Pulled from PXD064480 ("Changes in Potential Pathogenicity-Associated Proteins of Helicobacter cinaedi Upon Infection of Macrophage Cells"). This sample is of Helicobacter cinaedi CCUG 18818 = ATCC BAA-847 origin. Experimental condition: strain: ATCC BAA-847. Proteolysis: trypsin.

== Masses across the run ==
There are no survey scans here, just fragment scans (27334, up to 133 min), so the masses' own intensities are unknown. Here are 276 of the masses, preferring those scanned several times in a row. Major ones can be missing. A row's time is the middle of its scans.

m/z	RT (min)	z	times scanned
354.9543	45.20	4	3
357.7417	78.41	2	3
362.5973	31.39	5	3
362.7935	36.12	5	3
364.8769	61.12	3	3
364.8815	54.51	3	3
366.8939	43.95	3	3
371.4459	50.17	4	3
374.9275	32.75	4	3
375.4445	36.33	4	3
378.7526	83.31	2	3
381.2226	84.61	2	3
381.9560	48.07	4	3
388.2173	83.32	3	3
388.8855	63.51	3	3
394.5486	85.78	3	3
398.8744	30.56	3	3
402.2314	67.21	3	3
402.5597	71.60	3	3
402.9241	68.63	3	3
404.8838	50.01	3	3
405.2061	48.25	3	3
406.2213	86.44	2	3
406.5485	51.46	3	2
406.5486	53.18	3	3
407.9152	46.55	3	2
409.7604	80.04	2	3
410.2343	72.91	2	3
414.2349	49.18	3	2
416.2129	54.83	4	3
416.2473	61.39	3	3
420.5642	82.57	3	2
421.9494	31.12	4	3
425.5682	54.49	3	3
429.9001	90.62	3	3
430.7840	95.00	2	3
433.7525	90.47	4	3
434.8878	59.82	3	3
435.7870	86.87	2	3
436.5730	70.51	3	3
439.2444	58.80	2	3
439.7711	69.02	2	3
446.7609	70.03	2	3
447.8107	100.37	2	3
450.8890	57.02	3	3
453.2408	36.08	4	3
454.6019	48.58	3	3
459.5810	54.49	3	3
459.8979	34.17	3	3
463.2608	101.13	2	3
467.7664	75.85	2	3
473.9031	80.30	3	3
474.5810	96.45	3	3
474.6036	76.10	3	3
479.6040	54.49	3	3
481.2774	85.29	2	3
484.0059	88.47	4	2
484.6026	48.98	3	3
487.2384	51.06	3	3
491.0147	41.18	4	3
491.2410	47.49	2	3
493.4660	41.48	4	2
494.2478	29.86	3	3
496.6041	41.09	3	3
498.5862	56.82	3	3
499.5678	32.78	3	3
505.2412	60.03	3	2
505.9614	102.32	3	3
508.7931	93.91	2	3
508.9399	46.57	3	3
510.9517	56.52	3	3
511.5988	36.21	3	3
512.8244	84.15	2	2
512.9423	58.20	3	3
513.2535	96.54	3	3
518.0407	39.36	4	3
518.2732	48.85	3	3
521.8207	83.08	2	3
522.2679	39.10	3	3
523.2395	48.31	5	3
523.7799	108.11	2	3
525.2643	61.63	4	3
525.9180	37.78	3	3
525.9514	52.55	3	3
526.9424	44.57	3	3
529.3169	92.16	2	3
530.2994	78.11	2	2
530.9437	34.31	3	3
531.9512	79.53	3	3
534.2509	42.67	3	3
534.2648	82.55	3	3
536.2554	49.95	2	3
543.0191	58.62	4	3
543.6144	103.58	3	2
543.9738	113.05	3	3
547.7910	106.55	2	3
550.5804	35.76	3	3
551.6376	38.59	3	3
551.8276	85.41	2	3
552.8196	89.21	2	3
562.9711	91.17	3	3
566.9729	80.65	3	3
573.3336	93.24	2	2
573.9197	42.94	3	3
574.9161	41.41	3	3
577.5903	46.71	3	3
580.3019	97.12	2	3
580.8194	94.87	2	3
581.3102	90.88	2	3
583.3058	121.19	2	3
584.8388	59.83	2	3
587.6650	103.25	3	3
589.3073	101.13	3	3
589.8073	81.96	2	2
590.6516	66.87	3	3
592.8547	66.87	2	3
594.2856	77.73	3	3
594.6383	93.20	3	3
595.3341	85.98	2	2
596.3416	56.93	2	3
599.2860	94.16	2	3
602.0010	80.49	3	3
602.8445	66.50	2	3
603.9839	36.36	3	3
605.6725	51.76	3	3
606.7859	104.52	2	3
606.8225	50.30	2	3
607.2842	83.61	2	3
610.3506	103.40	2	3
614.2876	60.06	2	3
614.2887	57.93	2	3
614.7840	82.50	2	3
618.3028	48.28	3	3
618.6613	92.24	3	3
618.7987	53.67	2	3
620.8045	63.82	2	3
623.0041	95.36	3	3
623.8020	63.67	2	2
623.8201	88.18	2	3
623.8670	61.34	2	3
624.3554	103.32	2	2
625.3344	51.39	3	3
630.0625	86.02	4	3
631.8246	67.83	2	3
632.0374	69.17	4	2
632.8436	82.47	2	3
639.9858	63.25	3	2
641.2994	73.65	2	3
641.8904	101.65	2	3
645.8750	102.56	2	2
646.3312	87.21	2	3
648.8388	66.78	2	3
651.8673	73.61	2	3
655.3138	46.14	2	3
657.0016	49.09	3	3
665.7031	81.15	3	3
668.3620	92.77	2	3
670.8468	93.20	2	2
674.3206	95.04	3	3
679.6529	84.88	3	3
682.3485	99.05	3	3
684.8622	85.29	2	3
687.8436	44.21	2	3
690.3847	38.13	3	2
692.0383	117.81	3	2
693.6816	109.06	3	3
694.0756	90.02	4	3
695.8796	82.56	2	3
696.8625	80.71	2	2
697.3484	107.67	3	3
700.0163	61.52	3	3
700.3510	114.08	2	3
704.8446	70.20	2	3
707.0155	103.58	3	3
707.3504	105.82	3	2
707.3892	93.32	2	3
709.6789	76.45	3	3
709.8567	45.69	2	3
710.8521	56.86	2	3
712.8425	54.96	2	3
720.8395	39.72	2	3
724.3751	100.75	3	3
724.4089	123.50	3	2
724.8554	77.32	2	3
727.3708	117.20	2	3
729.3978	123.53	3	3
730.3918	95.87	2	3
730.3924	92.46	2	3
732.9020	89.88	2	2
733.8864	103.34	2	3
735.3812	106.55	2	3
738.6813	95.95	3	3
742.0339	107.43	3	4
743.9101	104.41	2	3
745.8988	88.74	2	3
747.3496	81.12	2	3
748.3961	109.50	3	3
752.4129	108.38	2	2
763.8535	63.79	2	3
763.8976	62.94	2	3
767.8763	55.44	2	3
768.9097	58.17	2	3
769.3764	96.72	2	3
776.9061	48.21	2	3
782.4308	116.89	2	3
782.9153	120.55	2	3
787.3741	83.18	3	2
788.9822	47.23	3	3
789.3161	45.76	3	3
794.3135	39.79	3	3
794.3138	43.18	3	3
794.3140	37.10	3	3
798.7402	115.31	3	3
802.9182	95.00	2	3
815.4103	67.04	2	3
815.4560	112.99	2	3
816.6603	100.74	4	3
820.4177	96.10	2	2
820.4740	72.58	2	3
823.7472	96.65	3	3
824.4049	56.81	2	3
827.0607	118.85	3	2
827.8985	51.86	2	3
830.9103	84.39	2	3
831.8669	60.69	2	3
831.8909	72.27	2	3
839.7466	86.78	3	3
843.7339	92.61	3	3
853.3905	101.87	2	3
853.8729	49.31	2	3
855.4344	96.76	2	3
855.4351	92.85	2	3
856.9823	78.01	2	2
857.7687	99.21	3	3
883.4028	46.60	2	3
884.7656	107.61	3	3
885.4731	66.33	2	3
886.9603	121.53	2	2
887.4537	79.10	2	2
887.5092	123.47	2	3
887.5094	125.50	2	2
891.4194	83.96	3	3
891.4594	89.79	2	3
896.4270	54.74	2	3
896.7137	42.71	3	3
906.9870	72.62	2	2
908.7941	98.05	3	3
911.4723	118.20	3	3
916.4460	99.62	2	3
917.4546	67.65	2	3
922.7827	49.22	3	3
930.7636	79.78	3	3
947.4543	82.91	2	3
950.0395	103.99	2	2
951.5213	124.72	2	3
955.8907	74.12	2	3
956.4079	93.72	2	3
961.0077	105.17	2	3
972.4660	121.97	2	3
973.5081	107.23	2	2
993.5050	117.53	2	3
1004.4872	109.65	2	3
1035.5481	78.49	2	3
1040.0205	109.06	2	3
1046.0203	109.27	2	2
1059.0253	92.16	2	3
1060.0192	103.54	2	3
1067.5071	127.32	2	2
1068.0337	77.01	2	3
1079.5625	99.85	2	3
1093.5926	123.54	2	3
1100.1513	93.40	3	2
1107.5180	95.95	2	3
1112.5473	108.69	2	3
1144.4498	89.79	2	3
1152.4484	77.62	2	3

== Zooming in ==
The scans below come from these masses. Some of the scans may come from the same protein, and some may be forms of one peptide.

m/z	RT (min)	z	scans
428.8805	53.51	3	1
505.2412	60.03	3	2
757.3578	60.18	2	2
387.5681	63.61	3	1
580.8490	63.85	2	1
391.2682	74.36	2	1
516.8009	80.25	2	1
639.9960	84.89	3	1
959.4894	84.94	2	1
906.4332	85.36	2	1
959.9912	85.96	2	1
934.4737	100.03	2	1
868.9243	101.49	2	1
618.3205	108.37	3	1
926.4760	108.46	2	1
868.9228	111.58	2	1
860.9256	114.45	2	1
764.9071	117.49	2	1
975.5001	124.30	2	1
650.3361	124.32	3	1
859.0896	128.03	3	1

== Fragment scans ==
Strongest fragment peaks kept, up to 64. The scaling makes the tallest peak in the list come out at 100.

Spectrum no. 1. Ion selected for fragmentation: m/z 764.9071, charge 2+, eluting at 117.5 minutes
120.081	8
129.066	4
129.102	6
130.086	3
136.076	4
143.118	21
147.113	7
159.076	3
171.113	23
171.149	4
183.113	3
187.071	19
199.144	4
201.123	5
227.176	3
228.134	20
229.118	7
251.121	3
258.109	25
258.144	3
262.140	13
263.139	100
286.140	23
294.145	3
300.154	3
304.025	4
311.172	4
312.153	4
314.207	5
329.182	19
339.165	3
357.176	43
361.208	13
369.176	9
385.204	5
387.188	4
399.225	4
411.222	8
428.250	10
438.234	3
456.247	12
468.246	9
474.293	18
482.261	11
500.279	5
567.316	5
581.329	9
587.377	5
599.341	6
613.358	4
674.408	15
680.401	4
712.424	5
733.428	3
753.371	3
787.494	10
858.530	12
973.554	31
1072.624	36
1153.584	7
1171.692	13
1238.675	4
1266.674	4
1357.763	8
Interpretation: KILTNYFESGLPF
Est. probability: 0.40
Competing matches: something unlisted (0.60)
Assigned peaks:
mz,ion
120.081,Imm-F
136.076,Imm-Y
263.139,y(2)
733.428,b(6)
1153.584,b(10)
1238.675,a(11)
1266.674,b(11)

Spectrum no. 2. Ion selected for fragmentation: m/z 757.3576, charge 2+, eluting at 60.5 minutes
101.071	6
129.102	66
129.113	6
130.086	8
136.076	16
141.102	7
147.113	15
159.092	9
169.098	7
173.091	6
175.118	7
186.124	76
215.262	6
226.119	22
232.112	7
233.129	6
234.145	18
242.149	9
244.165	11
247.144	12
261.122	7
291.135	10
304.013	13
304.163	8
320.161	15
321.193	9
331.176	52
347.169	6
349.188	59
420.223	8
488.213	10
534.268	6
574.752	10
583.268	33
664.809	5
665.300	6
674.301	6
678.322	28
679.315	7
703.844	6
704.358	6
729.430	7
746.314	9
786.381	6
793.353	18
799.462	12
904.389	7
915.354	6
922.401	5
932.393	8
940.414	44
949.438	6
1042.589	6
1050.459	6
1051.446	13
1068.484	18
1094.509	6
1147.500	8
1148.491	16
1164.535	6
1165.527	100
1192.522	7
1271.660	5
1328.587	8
Interpretation: GKYPQFDGSNWSK
Est. probability: 0.99
Assigned peaks:
mz,ion
101.071,Imm-Q
129.102,y(1)-H2O
130.086,y(1)-NH3
136.076,Imm-Y
147.113,y(1)
159.092,Imm-W
169.098,b(2)-NH3
186.124,b(2)
226.119,internal PQ
233.129,internal YP-CO
234.145,y(2)
261.122,internal YP
321.193,a(3)
331.176,b(3)-H2O
349.188,b(3)
420.223,y(3)
488.213,internal PQFD
534.268,y(4)
574.752,y(10)-NH3²⁺
583.268,y(10)²⁺
664.809,y(11)²⁺
678.322,y(6)
793.353,y(7)
922.401,y(8)-H2O
940.414,y(8)
1050.459,y(9)-H2O
1051.446,y(9)-NH3
1068.484,y(9)
1094.509,b(10)
1147.500,y(10)-H2O
1148.491,y(10)-NH3
1165.527,y(10)
1328.587,y(11)

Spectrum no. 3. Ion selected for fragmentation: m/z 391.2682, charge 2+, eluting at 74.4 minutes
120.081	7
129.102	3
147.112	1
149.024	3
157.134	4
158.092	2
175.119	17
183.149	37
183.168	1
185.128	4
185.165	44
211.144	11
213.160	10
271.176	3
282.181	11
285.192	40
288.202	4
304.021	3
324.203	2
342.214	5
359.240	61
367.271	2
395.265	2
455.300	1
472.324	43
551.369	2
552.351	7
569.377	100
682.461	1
Interpretation: VLPIAIR
Est. probability: 0.99
Assigned peaks:
mz,ion
157.134,internal IA-CO
158.092,y(1)-NH3
175.119,y(1)
183.149,internal LP-CO
185.128,internal IA
185.165,a(2)
211.144,internal LP
213.160,b(2)
271.176,y(2)-NH3
282.181,internal PIA
285.192,y(5)²⁺
288.202,y(2)
342.214,y(3)-NH3
359.240,y(3)
395.265,internal LPIA
455.300,y(4)-NH3
472.324,y(4)
552.351,y(5)-NH3
569.377,y(5)
682.461,y(6)

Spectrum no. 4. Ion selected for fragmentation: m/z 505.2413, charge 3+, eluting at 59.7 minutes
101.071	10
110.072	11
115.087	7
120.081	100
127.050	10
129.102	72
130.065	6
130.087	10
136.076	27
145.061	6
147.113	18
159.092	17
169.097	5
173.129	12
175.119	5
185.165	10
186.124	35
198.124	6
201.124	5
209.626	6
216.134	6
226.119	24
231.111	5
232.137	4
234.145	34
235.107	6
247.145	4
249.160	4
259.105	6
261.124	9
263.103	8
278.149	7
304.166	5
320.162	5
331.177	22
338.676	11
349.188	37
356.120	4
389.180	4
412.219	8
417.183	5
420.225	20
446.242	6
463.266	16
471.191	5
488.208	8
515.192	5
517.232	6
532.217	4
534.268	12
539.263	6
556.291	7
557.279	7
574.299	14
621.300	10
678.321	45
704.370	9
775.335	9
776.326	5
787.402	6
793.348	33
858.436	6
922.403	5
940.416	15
Same neutral mass as scan 2, at another charge. Shared peaks include that scan's b(3), y(1), y(2), y(3), y(4), y(6), y(7) and y(8).
Interpretation: GKYPQFDGSNWSK
Est. probability: 0.99
Assigned peaks:
mz,ion
101.071,Imm-Q
120.081,Imm-F
127.050,internal GS-H2O
129.102,y(1)-H2O
130.087,y(1)-NH3
136.076,Imm-Y
145.061,internal GS
147.113,y(1)
159.092,Imm-W
169.097,b(2)-NH3
186.124,b(2)
198.124,internal PQ-CO
216.134,y(2)-H2O
226.119,internal PQ
234.145,y(2)
235.107,internal FD-CO
259.105,internal GSN
261.124,internal YP
263.103,internal FD
331.177,b(3)-H2O
349.188,b(3)
389.180,y(10)³⁺
420.225,y(3)
446.242,b(4)
534.268,y(4)
556.291,b(5)-H2O
574.299,b(5)
621.300,y(5)
678.321,y(6)
775.335,y(7)-H2O
776.326,y(7)-NH3
793.348,y(7)
922.403,y(8)-H2O
940.416,y(8)

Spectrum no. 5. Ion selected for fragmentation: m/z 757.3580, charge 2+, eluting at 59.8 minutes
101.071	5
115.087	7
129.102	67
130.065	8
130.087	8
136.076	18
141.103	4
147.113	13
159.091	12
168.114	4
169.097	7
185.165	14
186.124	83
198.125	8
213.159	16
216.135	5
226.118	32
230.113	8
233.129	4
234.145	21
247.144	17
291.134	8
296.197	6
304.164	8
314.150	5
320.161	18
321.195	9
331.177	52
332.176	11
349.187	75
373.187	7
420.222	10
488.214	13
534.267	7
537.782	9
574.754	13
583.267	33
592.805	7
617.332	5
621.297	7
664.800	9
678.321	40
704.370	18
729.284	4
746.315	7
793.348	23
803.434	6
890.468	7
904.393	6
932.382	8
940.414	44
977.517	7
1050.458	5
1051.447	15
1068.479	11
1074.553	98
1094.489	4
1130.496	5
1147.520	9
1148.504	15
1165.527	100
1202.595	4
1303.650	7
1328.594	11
The same neutral mass as scan 4, in a different charge state and at about the same time. Recurring here: scan 4's y(1), y(2), y(3), y(4), y(5), y(6), y(7) and y(8).
Interpretation: GKYPQFDGSNWSK
Est. probability: 0.99
Assigned peaks:
mz,ion
101.071,Imm-Q
129.102,y(1)-H2O
130.087,y(1)-NH3
136.076,Imm-Y
147.113,y(1)
159.091,Imm-W
168.114,b(2)-H2O
169.097,b(2)-NH3
186.124,b(2)
198.125,internal PQ-CO
216.135,y(2)-H2O
226.118,internal PQ
234.145,y(2)
321.195,a(3)
331.177,b(3)-H2O
349.187,b(3)
373.187,internal PQF
420.222,y(3)
488.214,internal PQFD
534.267,y(4)
574.754,y(10)-NH3²⁺
583.267,y(10)²⁺
621.297,y(5)
664.800,y(11)²⁺
678.321,y(6)
793.348,y(7)
940.414,y(8)
1050.458,y(9)-H2O
1051.447,y(9)-NH3
1068.479,y(9)
1094.489,b(10)
1147.520,y(10)-H2O
1148.504,y(10)-NH3
1165.527,y(10)
1328.594,y(11)

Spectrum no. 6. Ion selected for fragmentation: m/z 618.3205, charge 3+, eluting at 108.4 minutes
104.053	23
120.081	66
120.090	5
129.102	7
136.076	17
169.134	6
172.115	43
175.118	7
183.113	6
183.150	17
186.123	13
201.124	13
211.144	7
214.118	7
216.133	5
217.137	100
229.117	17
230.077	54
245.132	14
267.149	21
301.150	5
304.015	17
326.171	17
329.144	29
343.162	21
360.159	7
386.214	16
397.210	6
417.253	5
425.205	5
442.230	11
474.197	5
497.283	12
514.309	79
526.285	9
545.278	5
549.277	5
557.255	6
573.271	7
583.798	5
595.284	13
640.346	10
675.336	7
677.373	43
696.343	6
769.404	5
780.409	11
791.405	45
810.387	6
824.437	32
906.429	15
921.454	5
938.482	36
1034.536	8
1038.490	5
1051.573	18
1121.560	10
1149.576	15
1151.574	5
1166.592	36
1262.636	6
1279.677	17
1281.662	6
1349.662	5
Interpretation: MLDNVIDLNFYPNRK picked at isotope +1
Est. probability: 0.99
Assigned peaks:
mz,ion
104.053,Imm-M
120.081,Imm-F
129.102,y(1)-H2O
136.076,Imm-Y
186.123,internal NV-CO
201.124,internal LD-CO
214.118,internal NV
217.137,a(2)
229.117,internal LD
230.077,internal DN
245.132,b(2)
329.144,internal DNV
343.162,internal LDN
360.159,b(3)
417.253,y(3)
442.230,internal LDNV
474.197,b(4)
497.283,y(4)-NH3
514.309,y(4)
526.285,y(8)²⁺
545.278,a(5)
573.271,b(5)
583.798,y(9)²⁺
640.346,y(10)²⁺
677.373,y(5)
824.437,y(6)
921.454,y(7)-NH3
938.482,y(7)
1034.536,y(8)-NH3
1051.573,y(8)
1149.576,y(9)-NH3
1166.592,y(9)
1262.636,y(10)-NH3
1279.677,y(10)

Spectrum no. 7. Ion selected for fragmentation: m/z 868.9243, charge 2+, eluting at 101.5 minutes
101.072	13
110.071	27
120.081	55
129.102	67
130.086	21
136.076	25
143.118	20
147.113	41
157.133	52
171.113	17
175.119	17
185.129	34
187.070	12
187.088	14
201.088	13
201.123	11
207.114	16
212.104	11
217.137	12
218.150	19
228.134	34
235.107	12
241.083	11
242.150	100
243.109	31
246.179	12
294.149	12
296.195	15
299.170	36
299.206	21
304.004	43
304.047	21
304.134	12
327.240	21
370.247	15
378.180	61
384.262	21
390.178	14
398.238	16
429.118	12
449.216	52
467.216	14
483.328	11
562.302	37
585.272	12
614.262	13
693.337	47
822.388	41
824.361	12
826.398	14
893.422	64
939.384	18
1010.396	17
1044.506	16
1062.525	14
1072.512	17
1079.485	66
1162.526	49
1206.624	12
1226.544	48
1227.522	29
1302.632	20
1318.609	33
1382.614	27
Interpretation: AIGLGVM(+15.99)GEAEMLAC(+57.02)AK
Est. probability: 0.99
Assigned peaks:
mz,ion
129.102,y(1)-H2O
130.086,y(1)-NH3
143.118,internal IG-CO
147.113,y(1)
157.133,a(2)
171.113,internal IG
185.129,b(2)
187.070,internal GE
201.088,internal EA
201.123,y(2)-NH3
218.150,y(2)
228.134,internal GLG
242.150,b(3)
304.134,internal GVM(+15.99)
378.180,y(3)
449.216,y(4)
562.302,y(5)
693.337,y(6)
822.388,y(7)
893.422,y(8)
1044.506,b(11)
1079.485,y(10)
1162.526,y(11)-CH4SO
1318.609,y(13)-CH4SO
1382.614,y(13)

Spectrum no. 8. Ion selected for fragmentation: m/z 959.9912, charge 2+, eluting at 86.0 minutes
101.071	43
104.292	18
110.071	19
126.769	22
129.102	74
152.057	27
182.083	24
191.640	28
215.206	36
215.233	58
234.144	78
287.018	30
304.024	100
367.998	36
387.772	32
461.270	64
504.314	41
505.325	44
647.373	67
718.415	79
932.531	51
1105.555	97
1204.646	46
Interpretation: IAQGGDTAVC(+57.02)NLASVNLSK picked at isotope +1
Est. probability: 0.90
Assigned peaks:
mz,ion
101.071,Imm-Q
129.102,y(1)-H2O
234.144,y(2)
461.270,y(4)
647.373,y(6)
718.415,y(7)
1105.555,y(10)
1204.646,y(11)

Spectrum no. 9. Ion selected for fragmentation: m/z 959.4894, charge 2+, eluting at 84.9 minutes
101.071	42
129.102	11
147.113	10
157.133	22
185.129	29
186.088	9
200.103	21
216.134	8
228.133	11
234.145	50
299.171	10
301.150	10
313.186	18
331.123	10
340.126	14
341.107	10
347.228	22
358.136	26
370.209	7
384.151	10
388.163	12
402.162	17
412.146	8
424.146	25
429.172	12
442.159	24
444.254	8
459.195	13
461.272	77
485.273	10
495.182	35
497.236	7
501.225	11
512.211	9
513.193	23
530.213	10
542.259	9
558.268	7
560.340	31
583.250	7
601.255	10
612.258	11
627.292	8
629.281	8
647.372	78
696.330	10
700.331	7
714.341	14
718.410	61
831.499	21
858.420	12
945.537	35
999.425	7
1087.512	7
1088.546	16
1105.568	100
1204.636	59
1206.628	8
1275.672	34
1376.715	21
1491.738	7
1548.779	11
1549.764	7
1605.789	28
Interpretation: IAQGGDTAVC(+57.02)NLASVNLSK
Est. probability: 0.99
Assigned peaks:
mz,ion
101.071,Imm-Q
129.102,y(1)-H2O
147.113,y(1)
157.133,a(2)
185.129,b(2)
186.088,internal QG
200.103,internal AQ
216.134,y(2)-H2O
228.133,internal NL
234.145,y(2)
299.171,internal NLA
301.150,internal SVN
313.186,b(3)
331.123,internal GGDT
347.228,y(3)
358.136,internal QGGD
370.209,b(4)
388.163,internal C(+57.02)NL
461.272,y(4)
542.259,b(6)
560.340,y(5)
647.372,y(6)
696.330,b(8)-H2O
714.341,b(8)
718.410,y(7)
831.499,y(8)
858.420,y(17)-H2O²⁺
945.537,y(9)
1088.546,y(10)-NH3
1105.568,y(10)
1204.636,y(11)
1275.672,y(12)
1376.715,y(13)
1491.738,y(14)
1548.779,y(15)
1605.789,y(16)

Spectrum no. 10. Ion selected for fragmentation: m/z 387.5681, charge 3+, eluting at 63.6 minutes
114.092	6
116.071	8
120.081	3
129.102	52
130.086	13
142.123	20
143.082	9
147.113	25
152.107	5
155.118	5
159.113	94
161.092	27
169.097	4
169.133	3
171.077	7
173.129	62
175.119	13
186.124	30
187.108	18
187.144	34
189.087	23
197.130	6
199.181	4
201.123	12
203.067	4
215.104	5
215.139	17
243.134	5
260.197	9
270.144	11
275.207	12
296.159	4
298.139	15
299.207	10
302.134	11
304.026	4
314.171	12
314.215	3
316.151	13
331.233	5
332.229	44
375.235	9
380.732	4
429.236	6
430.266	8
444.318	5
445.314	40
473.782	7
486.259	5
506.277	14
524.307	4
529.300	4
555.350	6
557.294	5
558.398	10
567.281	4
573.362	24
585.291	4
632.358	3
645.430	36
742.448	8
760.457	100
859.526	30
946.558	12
Interpretation: ITSVDSLLGKK
Est. probability: 0.99
Assigned peaks:
mz,ion
129.102,y(1)-H2O
130.086,y(1)-NH3
147.113,y(1)
159.113,internal SV-CO
161.092,internal TS-CO
169.097,internal SV-H2O
171.077,internal TS-H2O
173.129,internal SL-CO
186.124,internal GK
187.108,internal SV
187.144,a(2)
189.087,internal TS
197.130,b(2)-H2O
201.123,internal SL
203.067,internal DS
215.104,internal VD
215.139,b(2)
275.207,y(2)
298.139,internal DSL-H2O
299.207,internal LGK
302.134,internal SVD
314.215,y(6)-H2O²⁺
316.151,internal DSL
332.229,y(3)
380.732,y(7)²⁺
429.236,internal DSLL
430.266,y(8)²⁺
445.314,y(4)
473.782,y(9)²⁺
524.307,y(10)²⁺
558.398,y(5)
585.291,b(6)-H2O
645.430,y(6)
742.448,y(7)-H2O
760.457,y(7)
859.526,y(8)
946.558,y(9)

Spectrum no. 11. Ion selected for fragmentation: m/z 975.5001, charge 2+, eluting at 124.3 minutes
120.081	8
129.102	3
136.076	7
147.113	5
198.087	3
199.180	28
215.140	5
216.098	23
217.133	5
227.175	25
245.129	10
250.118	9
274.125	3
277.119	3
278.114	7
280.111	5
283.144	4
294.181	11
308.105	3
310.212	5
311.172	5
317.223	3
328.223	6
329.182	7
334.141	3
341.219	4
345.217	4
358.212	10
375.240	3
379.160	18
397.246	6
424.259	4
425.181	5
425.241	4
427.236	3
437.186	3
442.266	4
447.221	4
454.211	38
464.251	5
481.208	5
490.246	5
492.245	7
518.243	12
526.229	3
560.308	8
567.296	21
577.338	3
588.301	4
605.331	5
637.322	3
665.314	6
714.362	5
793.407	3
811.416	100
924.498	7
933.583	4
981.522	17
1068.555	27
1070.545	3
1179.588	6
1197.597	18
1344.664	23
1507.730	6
Interpretation: ILTNYFESGLPFLC(+57.02)FK picked at isotope +1
Est. probability: 0.99
Assigned peaks:
mz,ion
120.081,Imm-F
129.102,y(1)-H2O
136.076,Imm-Y
147.113,y(1)
198.087,internal TN-H2O
199.180,a(2)
215.140,internal LT
216.098,internal TN
217.133,internal PF-CO
227.175,b(2)
245.129,internal PF
250.118,internal NY-CO
277.119,internal FE
278.114,internal NY
280.111,internal C(+57.02)F-CO
294.181,y(2)
308.105,internal C(+57.02)F
310.212,b(3)-H2O
311.172,internal LTN-H2O
328.223,b(3)
329.182,internal LTN
358.212,internal LPF
379.160,internal TNY
424.259,b(4)-H2O
425.181,internal NYF
425.241,b(4)-NH3
437.186,y(3)-NH3
442.266,b(4)
454.211,y(3)
492.245,internal LTNY
518.243,internal PFLC(+57.02)
526.229,internal TNYF
567.296,y(4)
577.338,a(5)
588.301,b(5)-NH3
605.331,b(5)
665.314,internal PFLC(+57.02)F
714.362,y(5)
811.416,y(6)
924.498,y(7)
981.522,y(8)
1068.555,y(9)
1179.588,y(10)-H2O
1197.597,y(10)
1344.664,y(11)
1507.730,y(12)

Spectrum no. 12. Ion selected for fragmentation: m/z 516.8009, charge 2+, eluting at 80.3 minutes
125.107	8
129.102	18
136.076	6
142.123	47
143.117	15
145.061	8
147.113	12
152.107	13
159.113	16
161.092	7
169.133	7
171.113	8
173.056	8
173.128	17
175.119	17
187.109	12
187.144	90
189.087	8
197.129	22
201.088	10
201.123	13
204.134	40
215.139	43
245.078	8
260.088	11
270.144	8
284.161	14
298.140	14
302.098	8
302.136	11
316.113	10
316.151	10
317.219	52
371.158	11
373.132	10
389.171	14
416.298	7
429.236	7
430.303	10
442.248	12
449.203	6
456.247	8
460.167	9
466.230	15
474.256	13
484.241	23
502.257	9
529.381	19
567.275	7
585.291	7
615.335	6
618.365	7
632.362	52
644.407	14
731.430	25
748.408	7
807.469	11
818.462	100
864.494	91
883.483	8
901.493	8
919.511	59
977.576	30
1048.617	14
Against scan 10, this peptide measures about 128.10 Da lighter. Shared peaks include scan 10's b(2) and y(1). Moved by the same mass: that scan's y(3) to 204.134 (y(2) here), y(4) to 317.219 (y(3) here), y(5) to 430.303 (y(4) here), y(7) to 632.362 (y(6) here), y(8) to 731.430 (y(7) here).
Interpretation: ITSVDSLLGK
Est. probability: 0.99
Assigned peaks:
mz,ion
129.102,y(1)-H2O
143.117,internal LG-CO
147.113,y(1)
161.092,internal TS-CO
171.113,internal LG
187.109,y(2)-NH3
187.144,a(2)
189.087,internal TS
197.129,b(2)-H2O
204.134,y(2)
215.139,b(2)
284.161,b(3)-H2O
298.140,internal DSL-H2O
302.136,internal SVD
316.151,internal DSL
317.219,y(3)
429.236,internal DSLL
430.303,y(4)
585.291,b(6)-H2O
615.335,y(6)-NH3
632.362,y(6)
731.430,y(7)
818.462,y(8)
901.493,y(9)-H2O
919.511,y(9)
Likely co-fragmented peptide: LSGDEAIGYDIIKR, charge 3, m/z 517.28; its peaks: y(1) 175.119, b(2) 201.123, y(3) 416.298, y(4) 529.381, y(5) 644.407, y(6) 807.469, y(7) 864.494, y(8) 977.576, y(9) 1048.617

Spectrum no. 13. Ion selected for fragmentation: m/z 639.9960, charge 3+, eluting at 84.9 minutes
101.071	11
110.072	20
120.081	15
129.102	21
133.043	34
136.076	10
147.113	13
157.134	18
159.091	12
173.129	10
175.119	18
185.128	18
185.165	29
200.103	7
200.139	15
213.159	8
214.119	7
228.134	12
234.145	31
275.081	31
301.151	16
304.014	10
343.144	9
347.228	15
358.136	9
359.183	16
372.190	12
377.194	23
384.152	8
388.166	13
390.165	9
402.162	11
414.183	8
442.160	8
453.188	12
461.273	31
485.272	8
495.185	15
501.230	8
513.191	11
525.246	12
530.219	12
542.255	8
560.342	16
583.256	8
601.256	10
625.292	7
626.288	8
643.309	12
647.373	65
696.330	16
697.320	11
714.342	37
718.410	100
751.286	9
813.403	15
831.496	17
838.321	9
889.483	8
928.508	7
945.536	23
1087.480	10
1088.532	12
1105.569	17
Same neutral mass as scan 9, at another charge and at about the same time. Recurring here: that scan's y(3), y(4), y(5), y(6), y(7), y(8), y(9) and y(10).
Interpretation: IAQGGDTAVC(+57.02)NLASVNLSK
Est. probability: 0.99
Assigned peaks:
mz,ion
101.071,Imm-Q
129.102,y(1)-H2O
133.043,Imm-C(cam)
147.113,y(1)
157.134,a(2)
185.128,b(2)
200.103,internal AQ
200.139,internal NL-CO
214.119,internal VN
228.134,internal NL
234.145,y(2)
275.081,internal C(+57.02)N
301.151,internal SVN
347.228,y(3)
358.136,internal QGGD
372.190,internal ASVN
388.166,internal C(+57.02)NL
461.273,y(4)
542.255,b(6)
560.342,y(5)
625.292,b(7)-H2O
643.309,b(7)
647.373,y(6)
696.330,b(8)-H2O
697.320,b(8)-NH3
714.342,b(8)
718.410,y(7)
813.403,b(9)
831.496,y(8)
928.508,y(9)-NH3
945.536,y(9)
1087.480,b(11)
1088.532,y(10)-NH3
1105.569,y(10)

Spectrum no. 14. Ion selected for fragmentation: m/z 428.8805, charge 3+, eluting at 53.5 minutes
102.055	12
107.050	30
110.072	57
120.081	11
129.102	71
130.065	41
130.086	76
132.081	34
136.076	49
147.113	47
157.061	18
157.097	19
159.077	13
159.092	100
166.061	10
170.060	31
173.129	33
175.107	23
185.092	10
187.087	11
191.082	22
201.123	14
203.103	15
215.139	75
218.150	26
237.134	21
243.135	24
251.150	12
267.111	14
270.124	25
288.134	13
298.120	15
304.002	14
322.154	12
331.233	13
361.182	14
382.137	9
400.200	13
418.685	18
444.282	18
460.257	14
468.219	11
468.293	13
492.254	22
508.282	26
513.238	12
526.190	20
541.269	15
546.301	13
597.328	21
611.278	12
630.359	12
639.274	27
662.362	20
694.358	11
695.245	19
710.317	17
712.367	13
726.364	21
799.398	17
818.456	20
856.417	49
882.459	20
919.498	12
Interpretation: IEWGSDEHLAK
Est. probability: 0.99
Assigned peaks:
mz,ion
102.055,Imm-E
110.072,Imm-H
129.102,y(1)-H2O
130.086,y(1)-NH3
147.113,y(1)
159.092,Imm-W
201.123,y(2)-NH3
215.139,a(2)
218.150,y(2)
243.135,b(2)
331.233,y(3)
382.137,internal DEH
400.200,y(7)²⁺
468.219,b(4)-H2O
468.293,y(4)
513.238,y(9)-NH3²⁺
597.328,y(5)
694.358,y(6)-H2O
712.367,y(6)
799.398,y(7)
856.417,y(8)

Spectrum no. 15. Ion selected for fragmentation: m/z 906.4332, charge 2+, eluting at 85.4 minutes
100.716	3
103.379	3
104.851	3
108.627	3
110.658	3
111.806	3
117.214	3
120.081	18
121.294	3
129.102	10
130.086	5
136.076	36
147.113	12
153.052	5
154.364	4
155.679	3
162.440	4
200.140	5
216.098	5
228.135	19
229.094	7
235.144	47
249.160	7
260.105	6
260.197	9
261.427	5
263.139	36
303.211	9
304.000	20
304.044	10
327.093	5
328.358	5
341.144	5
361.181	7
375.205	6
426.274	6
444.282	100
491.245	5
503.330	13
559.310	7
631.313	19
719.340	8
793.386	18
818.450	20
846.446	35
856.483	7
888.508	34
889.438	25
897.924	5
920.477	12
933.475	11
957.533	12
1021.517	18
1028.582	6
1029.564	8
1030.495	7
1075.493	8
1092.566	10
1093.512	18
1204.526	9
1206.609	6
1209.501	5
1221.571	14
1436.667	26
Interpretation: GGLFSQQC(+57.02)DWESLRK picked at isotope +1
Est. probability: 0.99
Assigned peaks:
mz,ion
120.081,Imm-F
129.102,y(1)-H2O
130.086,y(1)-NH3
147.113,y(1)
200.140,a(3)
228.135,b(3)
303.211,y(2)
375.205,b(4)
503.330,y(4)
818.450,y(6)
933.475,y(7)
1075.493,y(8)-H2O
1093.512,y(8)
1204.526,y(9)-NH3
1221.571,y(9)
1436.667,y(11)

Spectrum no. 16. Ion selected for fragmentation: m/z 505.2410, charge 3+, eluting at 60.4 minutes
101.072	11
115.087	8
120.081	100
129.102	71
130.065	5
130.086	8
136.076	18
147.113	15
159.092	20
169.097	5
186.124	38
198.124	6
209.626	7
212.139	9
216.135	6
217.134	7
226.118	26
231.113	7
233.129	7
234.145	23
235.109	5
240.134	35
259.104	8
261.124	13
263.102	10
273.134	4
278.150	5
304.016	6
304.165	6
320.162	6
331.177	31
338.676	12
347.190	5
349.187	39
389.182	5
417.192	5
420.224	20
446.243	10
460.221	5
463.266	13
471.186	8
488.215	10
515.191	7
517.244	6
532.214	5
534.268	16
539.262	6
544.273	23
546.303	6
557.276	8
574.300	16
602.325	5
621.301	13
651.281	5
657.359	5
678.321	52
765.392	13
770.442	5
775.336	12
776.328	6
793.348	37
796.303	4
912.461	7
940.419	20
The same neutral mass as scan 5, in a different charge state. Recurring here: that scan's y(1), y(2), y(3), y(4), y(5), y(6), y(7) and y(8).
Interpretation: GKYPQFDGSNWSK
Est. probability: 0.99
Assigned peaks:
mz,ion
101.072,Imm-Q
120.081,Imm-F
129.102,y(1)-H2O
130.086,y(1)-NH3
136.076,Imm-Y
147.113,y(1)
159.092,Imm-W
169.097,b(2)-NH3
186.124,b(2)
198.124,internal PQ-CO
216.135,y(2)-H2O
226.118,internal PQ
233.129,internal YP-CO
234.145,y(2)
235.109,internal FD-CO
259.104,internal GSN
261.124,internal YP
263.102,internal FD
331.177,b(3)-H2O
349.187,b(3)
389.182,y(10)³⁺
420.224,y(3)
446.243,b(4)
488.215,internal PQFD
517.244,y(4)-NH3
534.268,y(4)
546.303,a(5)
557.276,b(5)-NH3
574.300,b(5)
621.301,y(5)
678.321,y(6)
775.336,y(7)-H2O
776.328,y(7)-NH3
793.348,y(7)
940.419,y(8)

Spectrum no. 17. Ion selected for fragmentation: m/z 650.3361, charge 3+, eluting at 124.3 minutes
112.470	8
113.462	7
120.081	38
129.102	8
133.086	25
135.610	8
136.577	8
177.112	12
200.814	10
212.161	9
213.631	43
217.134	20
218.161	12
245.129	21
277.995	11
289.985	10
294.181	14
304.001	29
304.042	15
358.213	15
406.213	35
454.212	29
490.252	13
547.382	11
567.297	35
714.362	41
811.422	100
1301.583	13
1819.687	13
Interpretation: ILTNYFESGLPFLC(+57.02)FK
Est. probability: 0.90
Assigned peaks:
mz,ion
120.081,Imm-F
129.102,y(1)-H2O
217.134,internal PF-CO
245.129,internal PF
294.181,y(2)
358.213,internal LPF
406.213,y(6)²⁺
454.212,y(3)
567.297,y(4)
714.362,y(5)
811.422,y(6)

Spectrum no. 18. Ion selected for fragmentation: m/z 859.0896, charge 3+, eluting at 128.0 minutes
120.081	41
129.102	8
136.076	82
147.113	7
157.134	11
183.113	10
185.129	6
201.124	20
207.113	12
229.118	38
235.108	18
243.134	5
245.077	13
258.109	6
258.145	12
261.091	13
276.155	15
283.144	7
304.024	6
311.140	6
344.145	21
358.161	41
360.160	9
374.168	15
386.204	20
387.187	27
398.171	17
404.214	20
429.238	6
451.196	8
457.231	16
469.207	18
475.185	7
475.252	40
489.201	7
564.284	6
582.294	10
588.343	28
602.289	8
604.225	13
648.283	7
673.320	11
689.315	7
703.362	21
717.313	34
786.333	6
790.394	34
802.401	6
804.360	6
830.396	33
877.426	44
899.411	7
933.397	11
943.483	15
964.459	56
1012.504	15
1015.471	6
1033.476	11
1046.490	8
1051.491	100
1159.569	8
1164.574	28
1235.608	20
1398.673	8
Interpretation: IDEVMELISFYAISSSSDLAQEK
Est. probability: 0.99
Assigned peaks:
mz,ion
120.081,Imm-F
129.102,y(1)-H2O
136.076,Imm-Y
147.113,y(1)
157.134,internal AI-CO
185.129,internal AI
201.124,a(2)
207.113,internal SF-CO
229.118,b(2)
235.108,internal SF
243.134,internal EL
245.077,internal DE
258.109,internal QE
258.145,y(2)-H2O
261.091,internal ME
276.155,y(2)
283.144,internal FY-CO
311.140,internal FY
344.145,internal DEV
358.161,b(3)
360.160,internal EVM
386.204,y(3)-H2O
387.187,y(3)-NH3
398.171,internal SFY
404.214,y(3)
429.238,a(4)
457.231,b(4)
469.207,internal SFYA
475.185,internal DEVM
475.252,y(4)
489.201,internal EVME
689.315,a(6)
703.362,y(6)
717.313,b(6)
790.394,y(7)
802.401,a(7)
830.396,b(7)
877.426,y(8)
943.483,b(8)
964.459,y(9)
1012.504,b(9)-H2O
1033.476,y(10)-H2O
1051.491,y(10)
1159.569,b(10)-H2O
1164.574,y(11)
1235.608,y(12)
1398.673,y(13)

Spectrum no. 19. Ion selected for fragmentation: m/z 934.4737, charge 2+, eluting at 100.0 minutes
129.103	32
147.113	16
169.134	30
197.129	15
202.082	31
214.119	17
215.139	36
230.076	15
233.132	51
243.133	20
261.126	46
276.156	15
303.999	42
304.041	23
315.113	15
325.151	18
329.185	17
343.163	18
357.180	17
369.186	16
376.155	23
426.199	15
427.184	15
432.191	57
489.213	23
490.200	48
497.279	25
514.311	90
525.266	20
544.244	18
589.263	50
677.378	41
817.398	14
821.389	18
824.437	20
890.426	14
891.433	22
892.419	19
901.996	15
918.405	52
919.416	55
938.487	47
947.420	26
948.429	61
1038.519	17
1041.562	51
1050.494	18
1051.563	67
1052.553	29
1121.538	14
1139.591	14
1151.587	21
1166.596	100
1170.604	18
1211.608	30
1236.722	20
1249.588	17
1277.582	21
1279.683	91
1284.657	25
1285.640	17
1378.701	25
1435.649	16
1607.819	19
Interpretation: M(+15.99)LDNVIDLNFYPNRK
Est. probability: 0.99
Assigned peaks:
mz,ion
129.103,y(1)-H2O
147.113,y(1)
197.129,b(2)-CH4SO
233.132,a(2)
261.126,b(2)
343.163,internal LDN
376.155,b(3)
426.199,b(4)-CH4SO
490.200,b(4)
497.279,y(4)-NH3
514.311,y(4)
525.266,b(5)-CH4SO
589.263,b(5)
677.378,y(5)
824.437,y(6)
938.487,y(7)
1051.563,y(8)
1166.596,y(9)
1279.683,y(10)
1607.819,y(13)

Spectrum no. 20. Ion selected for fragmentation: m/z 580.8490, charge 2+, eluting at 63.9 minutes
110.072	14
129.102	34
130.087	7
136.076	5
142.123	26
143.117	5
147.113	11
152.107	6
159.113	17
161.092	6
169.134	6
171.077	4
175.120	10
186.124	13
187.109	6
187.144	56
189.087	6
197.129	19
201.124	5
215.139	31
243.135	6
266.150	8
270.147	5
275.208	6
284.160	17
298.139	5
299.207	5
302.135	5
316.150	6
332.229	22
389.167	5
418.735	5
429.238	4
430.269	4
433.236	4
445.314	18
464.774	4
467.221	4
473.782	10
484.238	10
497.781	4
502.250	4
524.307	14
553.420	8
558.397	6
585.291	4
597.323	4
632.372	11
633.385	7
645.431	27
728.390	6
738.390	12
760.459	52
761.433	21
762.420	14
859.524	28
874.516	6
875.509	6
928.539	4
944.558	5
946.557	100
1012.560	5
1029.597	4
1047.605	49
The same neutral mass as scan 10, at another charge and at about the same time. Shared peaks include that scan's y(5), y(6), y(7), y(8), y(8)²⁺, y(9), y(9)²⁺ and y(10)²⁺.
Interpretation: ITSVDSLLGKK
Est. probability: 0.99
Assigned peaks:
mz,ion
129.102,y(1)-H2O
130.087,y(1)-NH3
147.113,y(1)
159.113,internal SV-CO
161.092,internal TS-CO
171.077,internal TS-H2O
186.124,internal GK
187.109,internal SV
187.144,a(2)
189.087,internal TS
197.129,b(2)-H2O
201.124,internal SL
215.139,b(2)
275.208,y(2)
284.160,b(3)-H2O
298.139,internal DSL-H2O
299.207,internal LGK
302.135,internal SVD
316.150,internal DSL
332.229,y(3)
389.167,internal SVDS
430.269,y(8)²⁺
445.314,y(4)
464.774,y(9)-H2O²⁺
473.782,y(9)²⁺
524.307,y(10)²⁺
558.397,y(5)
585.291,b(6)-H2O
645.431,y(6)
760.459,y(7)
859.524,y(8)
928.539,y(9)-H2O
946.557,y(9)
1029.597,y(10)-H2O
1047.605,y(10)

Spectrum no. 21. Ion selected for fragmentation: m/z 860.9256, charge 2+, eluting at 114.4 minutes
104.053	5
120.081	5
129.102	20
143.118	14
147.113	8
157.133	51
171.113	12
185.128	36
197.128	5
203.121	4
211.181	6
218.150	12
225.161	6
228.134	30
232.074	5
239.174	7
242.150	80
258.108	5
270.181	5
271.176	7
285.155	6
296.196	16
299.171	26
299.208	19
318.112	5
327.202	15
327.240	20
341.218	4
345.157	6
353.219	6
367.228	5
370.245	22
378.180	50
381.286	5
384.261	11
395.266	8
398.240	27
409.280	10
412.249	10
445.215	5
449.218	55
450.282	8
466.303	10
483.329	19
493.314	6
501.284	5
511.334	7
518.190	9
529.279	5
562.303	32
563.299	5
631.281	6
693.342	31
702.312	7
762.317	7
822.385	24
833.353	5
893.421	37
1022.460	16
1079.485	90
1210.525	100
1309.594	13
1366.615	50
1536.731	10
Against scan 7, this peptide measures about 16.00 Da lighter. The peaks in common include that scan's y(2), y(3), y(4), y(5), y(6), y(7), y(8) and y(10). Shifted by that mass: scan 7's y(13) to 1366.615.
Interpretation: AIGLGVMGEAEMLAC(+57.02)AK
Est. probability: 0.99
Assigned peaks:
mz,ion
104.053,Imm-M
129.102,y(1)-H2O
143.118,internal IG-CO
147.113,y(1)
157.133,a(2)
171.113,internal IG
185.128,b(2)
218.150,y(2)
228.134,internal GLG
232.074,internal AC(+57.02)
242.150,b(3)
258.108,internal GEA
270.181,internal LGV
318.112,internal MGE
327.202,internal GLGV
341.218,internal IGLG
345.157,internal LAC(+57.02)
378.180,y(3)
445.215,internal AEML
449.218,y(4)
493.314,b(6)-H2O
562.303,y(5)
693.342,y(6)
822.385,y(7)
893.421,y(8)
1022.460,y(9)
1079.485,y(10)
1210.525,y(11)
1309.594,y(12)
1366.615,y(13)
1536.731,y(15)

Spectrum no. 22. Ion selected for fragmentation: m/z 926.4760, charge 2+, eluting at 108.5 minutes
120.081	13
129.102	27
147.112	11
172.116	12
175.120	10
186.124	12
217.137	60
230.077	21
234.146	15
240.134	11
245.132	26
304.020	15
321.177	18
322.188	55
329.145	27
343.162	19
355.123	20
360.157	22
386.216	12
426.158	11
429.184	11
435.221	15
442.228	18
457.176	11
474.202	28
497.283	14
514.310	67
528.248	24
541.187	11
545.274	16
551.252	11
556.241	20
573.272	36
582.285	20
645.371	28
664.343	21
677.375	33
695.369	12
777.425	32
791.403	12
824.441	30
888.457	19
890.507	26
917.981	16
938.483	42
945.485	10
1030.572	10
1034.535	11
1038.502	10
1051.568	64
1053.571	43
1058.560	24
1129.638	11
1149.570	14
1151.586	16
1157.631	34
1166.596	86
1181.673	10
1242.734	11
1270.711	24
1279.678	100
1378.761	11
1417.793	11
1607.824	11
Relative to scan 19, this peptide measures about 16.00 Da lighter. Shared peaks include scan 19's y(4), y(5), y(6), y(7), y(8), y(9), y(10) and y(13). Moved by the same mass: scan 19's b(2) to 245.132, b(3) to 360.157, b(4) to 474.202, b(5) to 573.272.
Interpretation: MLDNVIDLNFYPNRK
Est. probability: 0.99
Assigned peaks:
mz,ion
120.081,Imm-F
129.102,y(1)-H2O
147.112,y(1)
217.137,a(2)
230.077,internal DN
245.132,b(2)
329.145,internal DNV
343.162,internal LDN
360.157,b(3)
442.228,internal LDNV
457.176,b(4)-NH3
474.202,b(4)
497.283,y(4)-NH3
514.310,y(4)
545.274,a(5)
556.241,b(5)-NH3
573.272,b(5)
677.375,y(5)
824.441,y(6)
938.483,y(7)
1034.535,y(8)-NH3
1051.568,y(8)
1149.570,y(9)-NH3
1166.596,y(9)
1279.678,y(10)
1378.761,y(11)
1607.824,y(13)

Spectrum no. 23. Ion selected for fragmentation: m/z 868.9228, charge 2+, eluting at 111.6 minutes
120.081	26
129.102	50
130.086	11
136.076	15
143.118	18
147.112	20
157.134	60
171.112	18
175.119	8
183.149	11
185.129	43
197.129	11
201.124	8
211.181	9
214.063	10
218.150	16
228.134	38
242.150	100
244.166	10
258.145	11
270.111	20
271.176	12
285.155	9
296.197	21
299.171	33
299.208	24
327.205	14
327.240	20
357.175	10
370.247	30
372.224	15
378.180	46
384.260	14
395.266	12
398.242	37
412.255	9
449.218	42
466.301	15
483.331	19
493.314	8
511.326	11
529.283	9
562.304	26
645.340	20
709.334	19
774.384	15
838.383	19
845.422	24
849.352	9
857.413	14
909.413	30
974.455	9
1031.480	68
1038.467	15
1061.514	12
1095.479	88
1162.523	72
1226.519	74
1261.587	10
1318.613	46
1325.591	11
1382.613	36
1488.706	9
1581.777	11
The same precursor as scan 7, but 10 min later. A modification may sit on another residue here, which would move the fragments between the two sites. Recurring here: scan 7's b(2), b(3), y(1), y(2), y(3), y(4), y(5) and y(13).
Interpretation: AIGLGVMGEAEM(+15.99)LAC(+57.02)AK
Est. probability: 0.99
Assigned peaks:
mz,ion
129.102,y(1)-H2O
130.086,y(1)-NH3
143.118,internal IG-CO
147.112,y(1)
157.134,a(2)
171.112,internal IG
185.129,b(2)
201.124,y(2)-NH3
218.150,y(2)
228.134,internal GLG
242.150,b(3)
327.205,internal GLGV
378.180,y(3)
384.260,a(5)
412.255,b(5)
449.218,y(4)
483.331,a(6)
493.314,b(6)-H2O
511.326,b(6)
562.304,y(5)
645.340,y(6)-CH4SO
709.334,y(6)
774.384,y(7)-CH4SO
838.383,y(7)
845.422,y(8)-CH4SO
909.413,y(8)
974.455,y(9)-CH4SO
1031.480,y(10)-CH4SO
1038.467,y(9)
1095.479,y(10)
1162.523,y(11)-CH4SO
1226.519,y(11)
1261.587,y(12)-CH4SO
1318.613,y(13)-CH4SO
1325.591,y(12)
1382.613,y(13)

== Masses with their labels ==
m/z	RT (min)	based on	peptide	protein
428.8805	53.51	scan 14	IEWGSDEHLAK	Ribonucleoside-diphosphate reductase (A0AAI8MMM3)
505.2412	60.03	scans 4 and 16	GKYPQFDGSNWSK	Ribonucleoside-diphosphate reductase (A0AAI8MMM3)
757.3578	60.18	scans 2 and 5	GKYPQFDGSNWSK	Ribonucleoside-diphosphate reductase (A0AAI8MMM3)
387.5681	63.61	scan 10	ITSVDSLLGKK	Ribonucleoside-diphosphate reductase (A0AAI8MMM3)
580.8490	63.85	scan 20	ITSVDSLLGKK	Ribonucleoside-diphosphate reductase (A0AAI8MMM3)
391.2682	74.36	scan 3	VLPIAIR	Ribonucleoside-diphosphate reductase (A0AAI8MMM3)
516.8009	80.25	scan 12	ITSVDSLLGK	Ribonucleoside-diphosphate reductase (A0AAI8MMM3)
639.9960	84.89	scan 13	IAQGGDTAVC(+57.02)NLASVNLSK	Ribonucleoside-diphosphate reductase (A0AAI8MMM3)
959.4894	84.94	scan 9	IAQGGDTAVC(+57.02)NLASVNLSK	Ribonucleoside-diphosphate reductase (A0AAI8MMM3)
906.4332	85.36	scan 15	GGLFSQQC(+57.02)DWESLRK picked at isotope +1	Ribonucleoside-diphosphate reductase (A0AAI8MMM3)
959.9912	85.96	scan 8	IAQGGDTAVC(+57.02)NLASVNLSK picked at isotope +1	Ribonucleoside-diphosphate reductase (A0AAI8MMM3)
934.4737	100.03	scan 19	M(+15.99)LDNVIDLNFYPNRK	Ribonucleoside-diphosphate reductase (A0AAI8MMM3)
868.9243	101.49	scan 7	AIGLGVM(+15.99)GEAEMLAC(+57.02)AK	Ribonucleoside-diphosphate reductase (A0AAI8MMM3)
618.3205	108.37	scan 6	MLDNVIDLNFYPNRK picked at isotope +1	Ribonucleoside-diphosphate reductase (A0AAI8MMM3)
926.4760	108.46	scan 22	MLDNVIDLNFYPNRK	Ribonucleoside-diphosphate reductase (A0AAI8MMM3)
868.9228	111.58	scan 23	AIGLGVMGEAEM(+15.99)LAC(+57.02)AK	Ribonucleoside-diphosphate reductase (A0AAI8MMM3)
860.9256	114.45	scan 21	AIGLGVMGEAEMLAC(+57.02)AK	Ribonucleoside-diphosphate reductase (A0AAI8MMM3)
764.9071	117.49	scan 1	KILTNYFESGLPF (only a guess)	Ribonucleoside-diphosphate reductase (A0AAI8MMM3), if the peptide is right
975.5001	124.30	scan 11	ILTNYFESGLPFLC(+57.02)FK picked at isotope +1	Ribonucleoside-diphosphate reductase (A0AAI8MMM3)
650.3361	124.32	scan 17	ILTNYFESGLPFLC(+57.02)FK	Ribonucleoside-diphosphate reductase (A0AAI8MMM3)
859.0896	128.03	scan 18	IDEVMELISFYAISSSSDLAQEK	Ribonucleoside-diphosphate reductase (A0AAI8MMM3)

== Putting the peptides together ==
- Scans 2, 3, 4, 5, 6, 7, 8, 9, 10, 11, 12, 13, 14, 15, 16, 17, 18, 19, 20, 21, 22 and 23: 11 peptides of Ribonucleoside-diphosphate reductase (HCBAA847_1083, A0AAI8MMM3). These scans cover residues 393-408, 474-484, 491-509, 519-540, 550-613 and 632-646 of its 792 residues. Scan 1 may belong here too.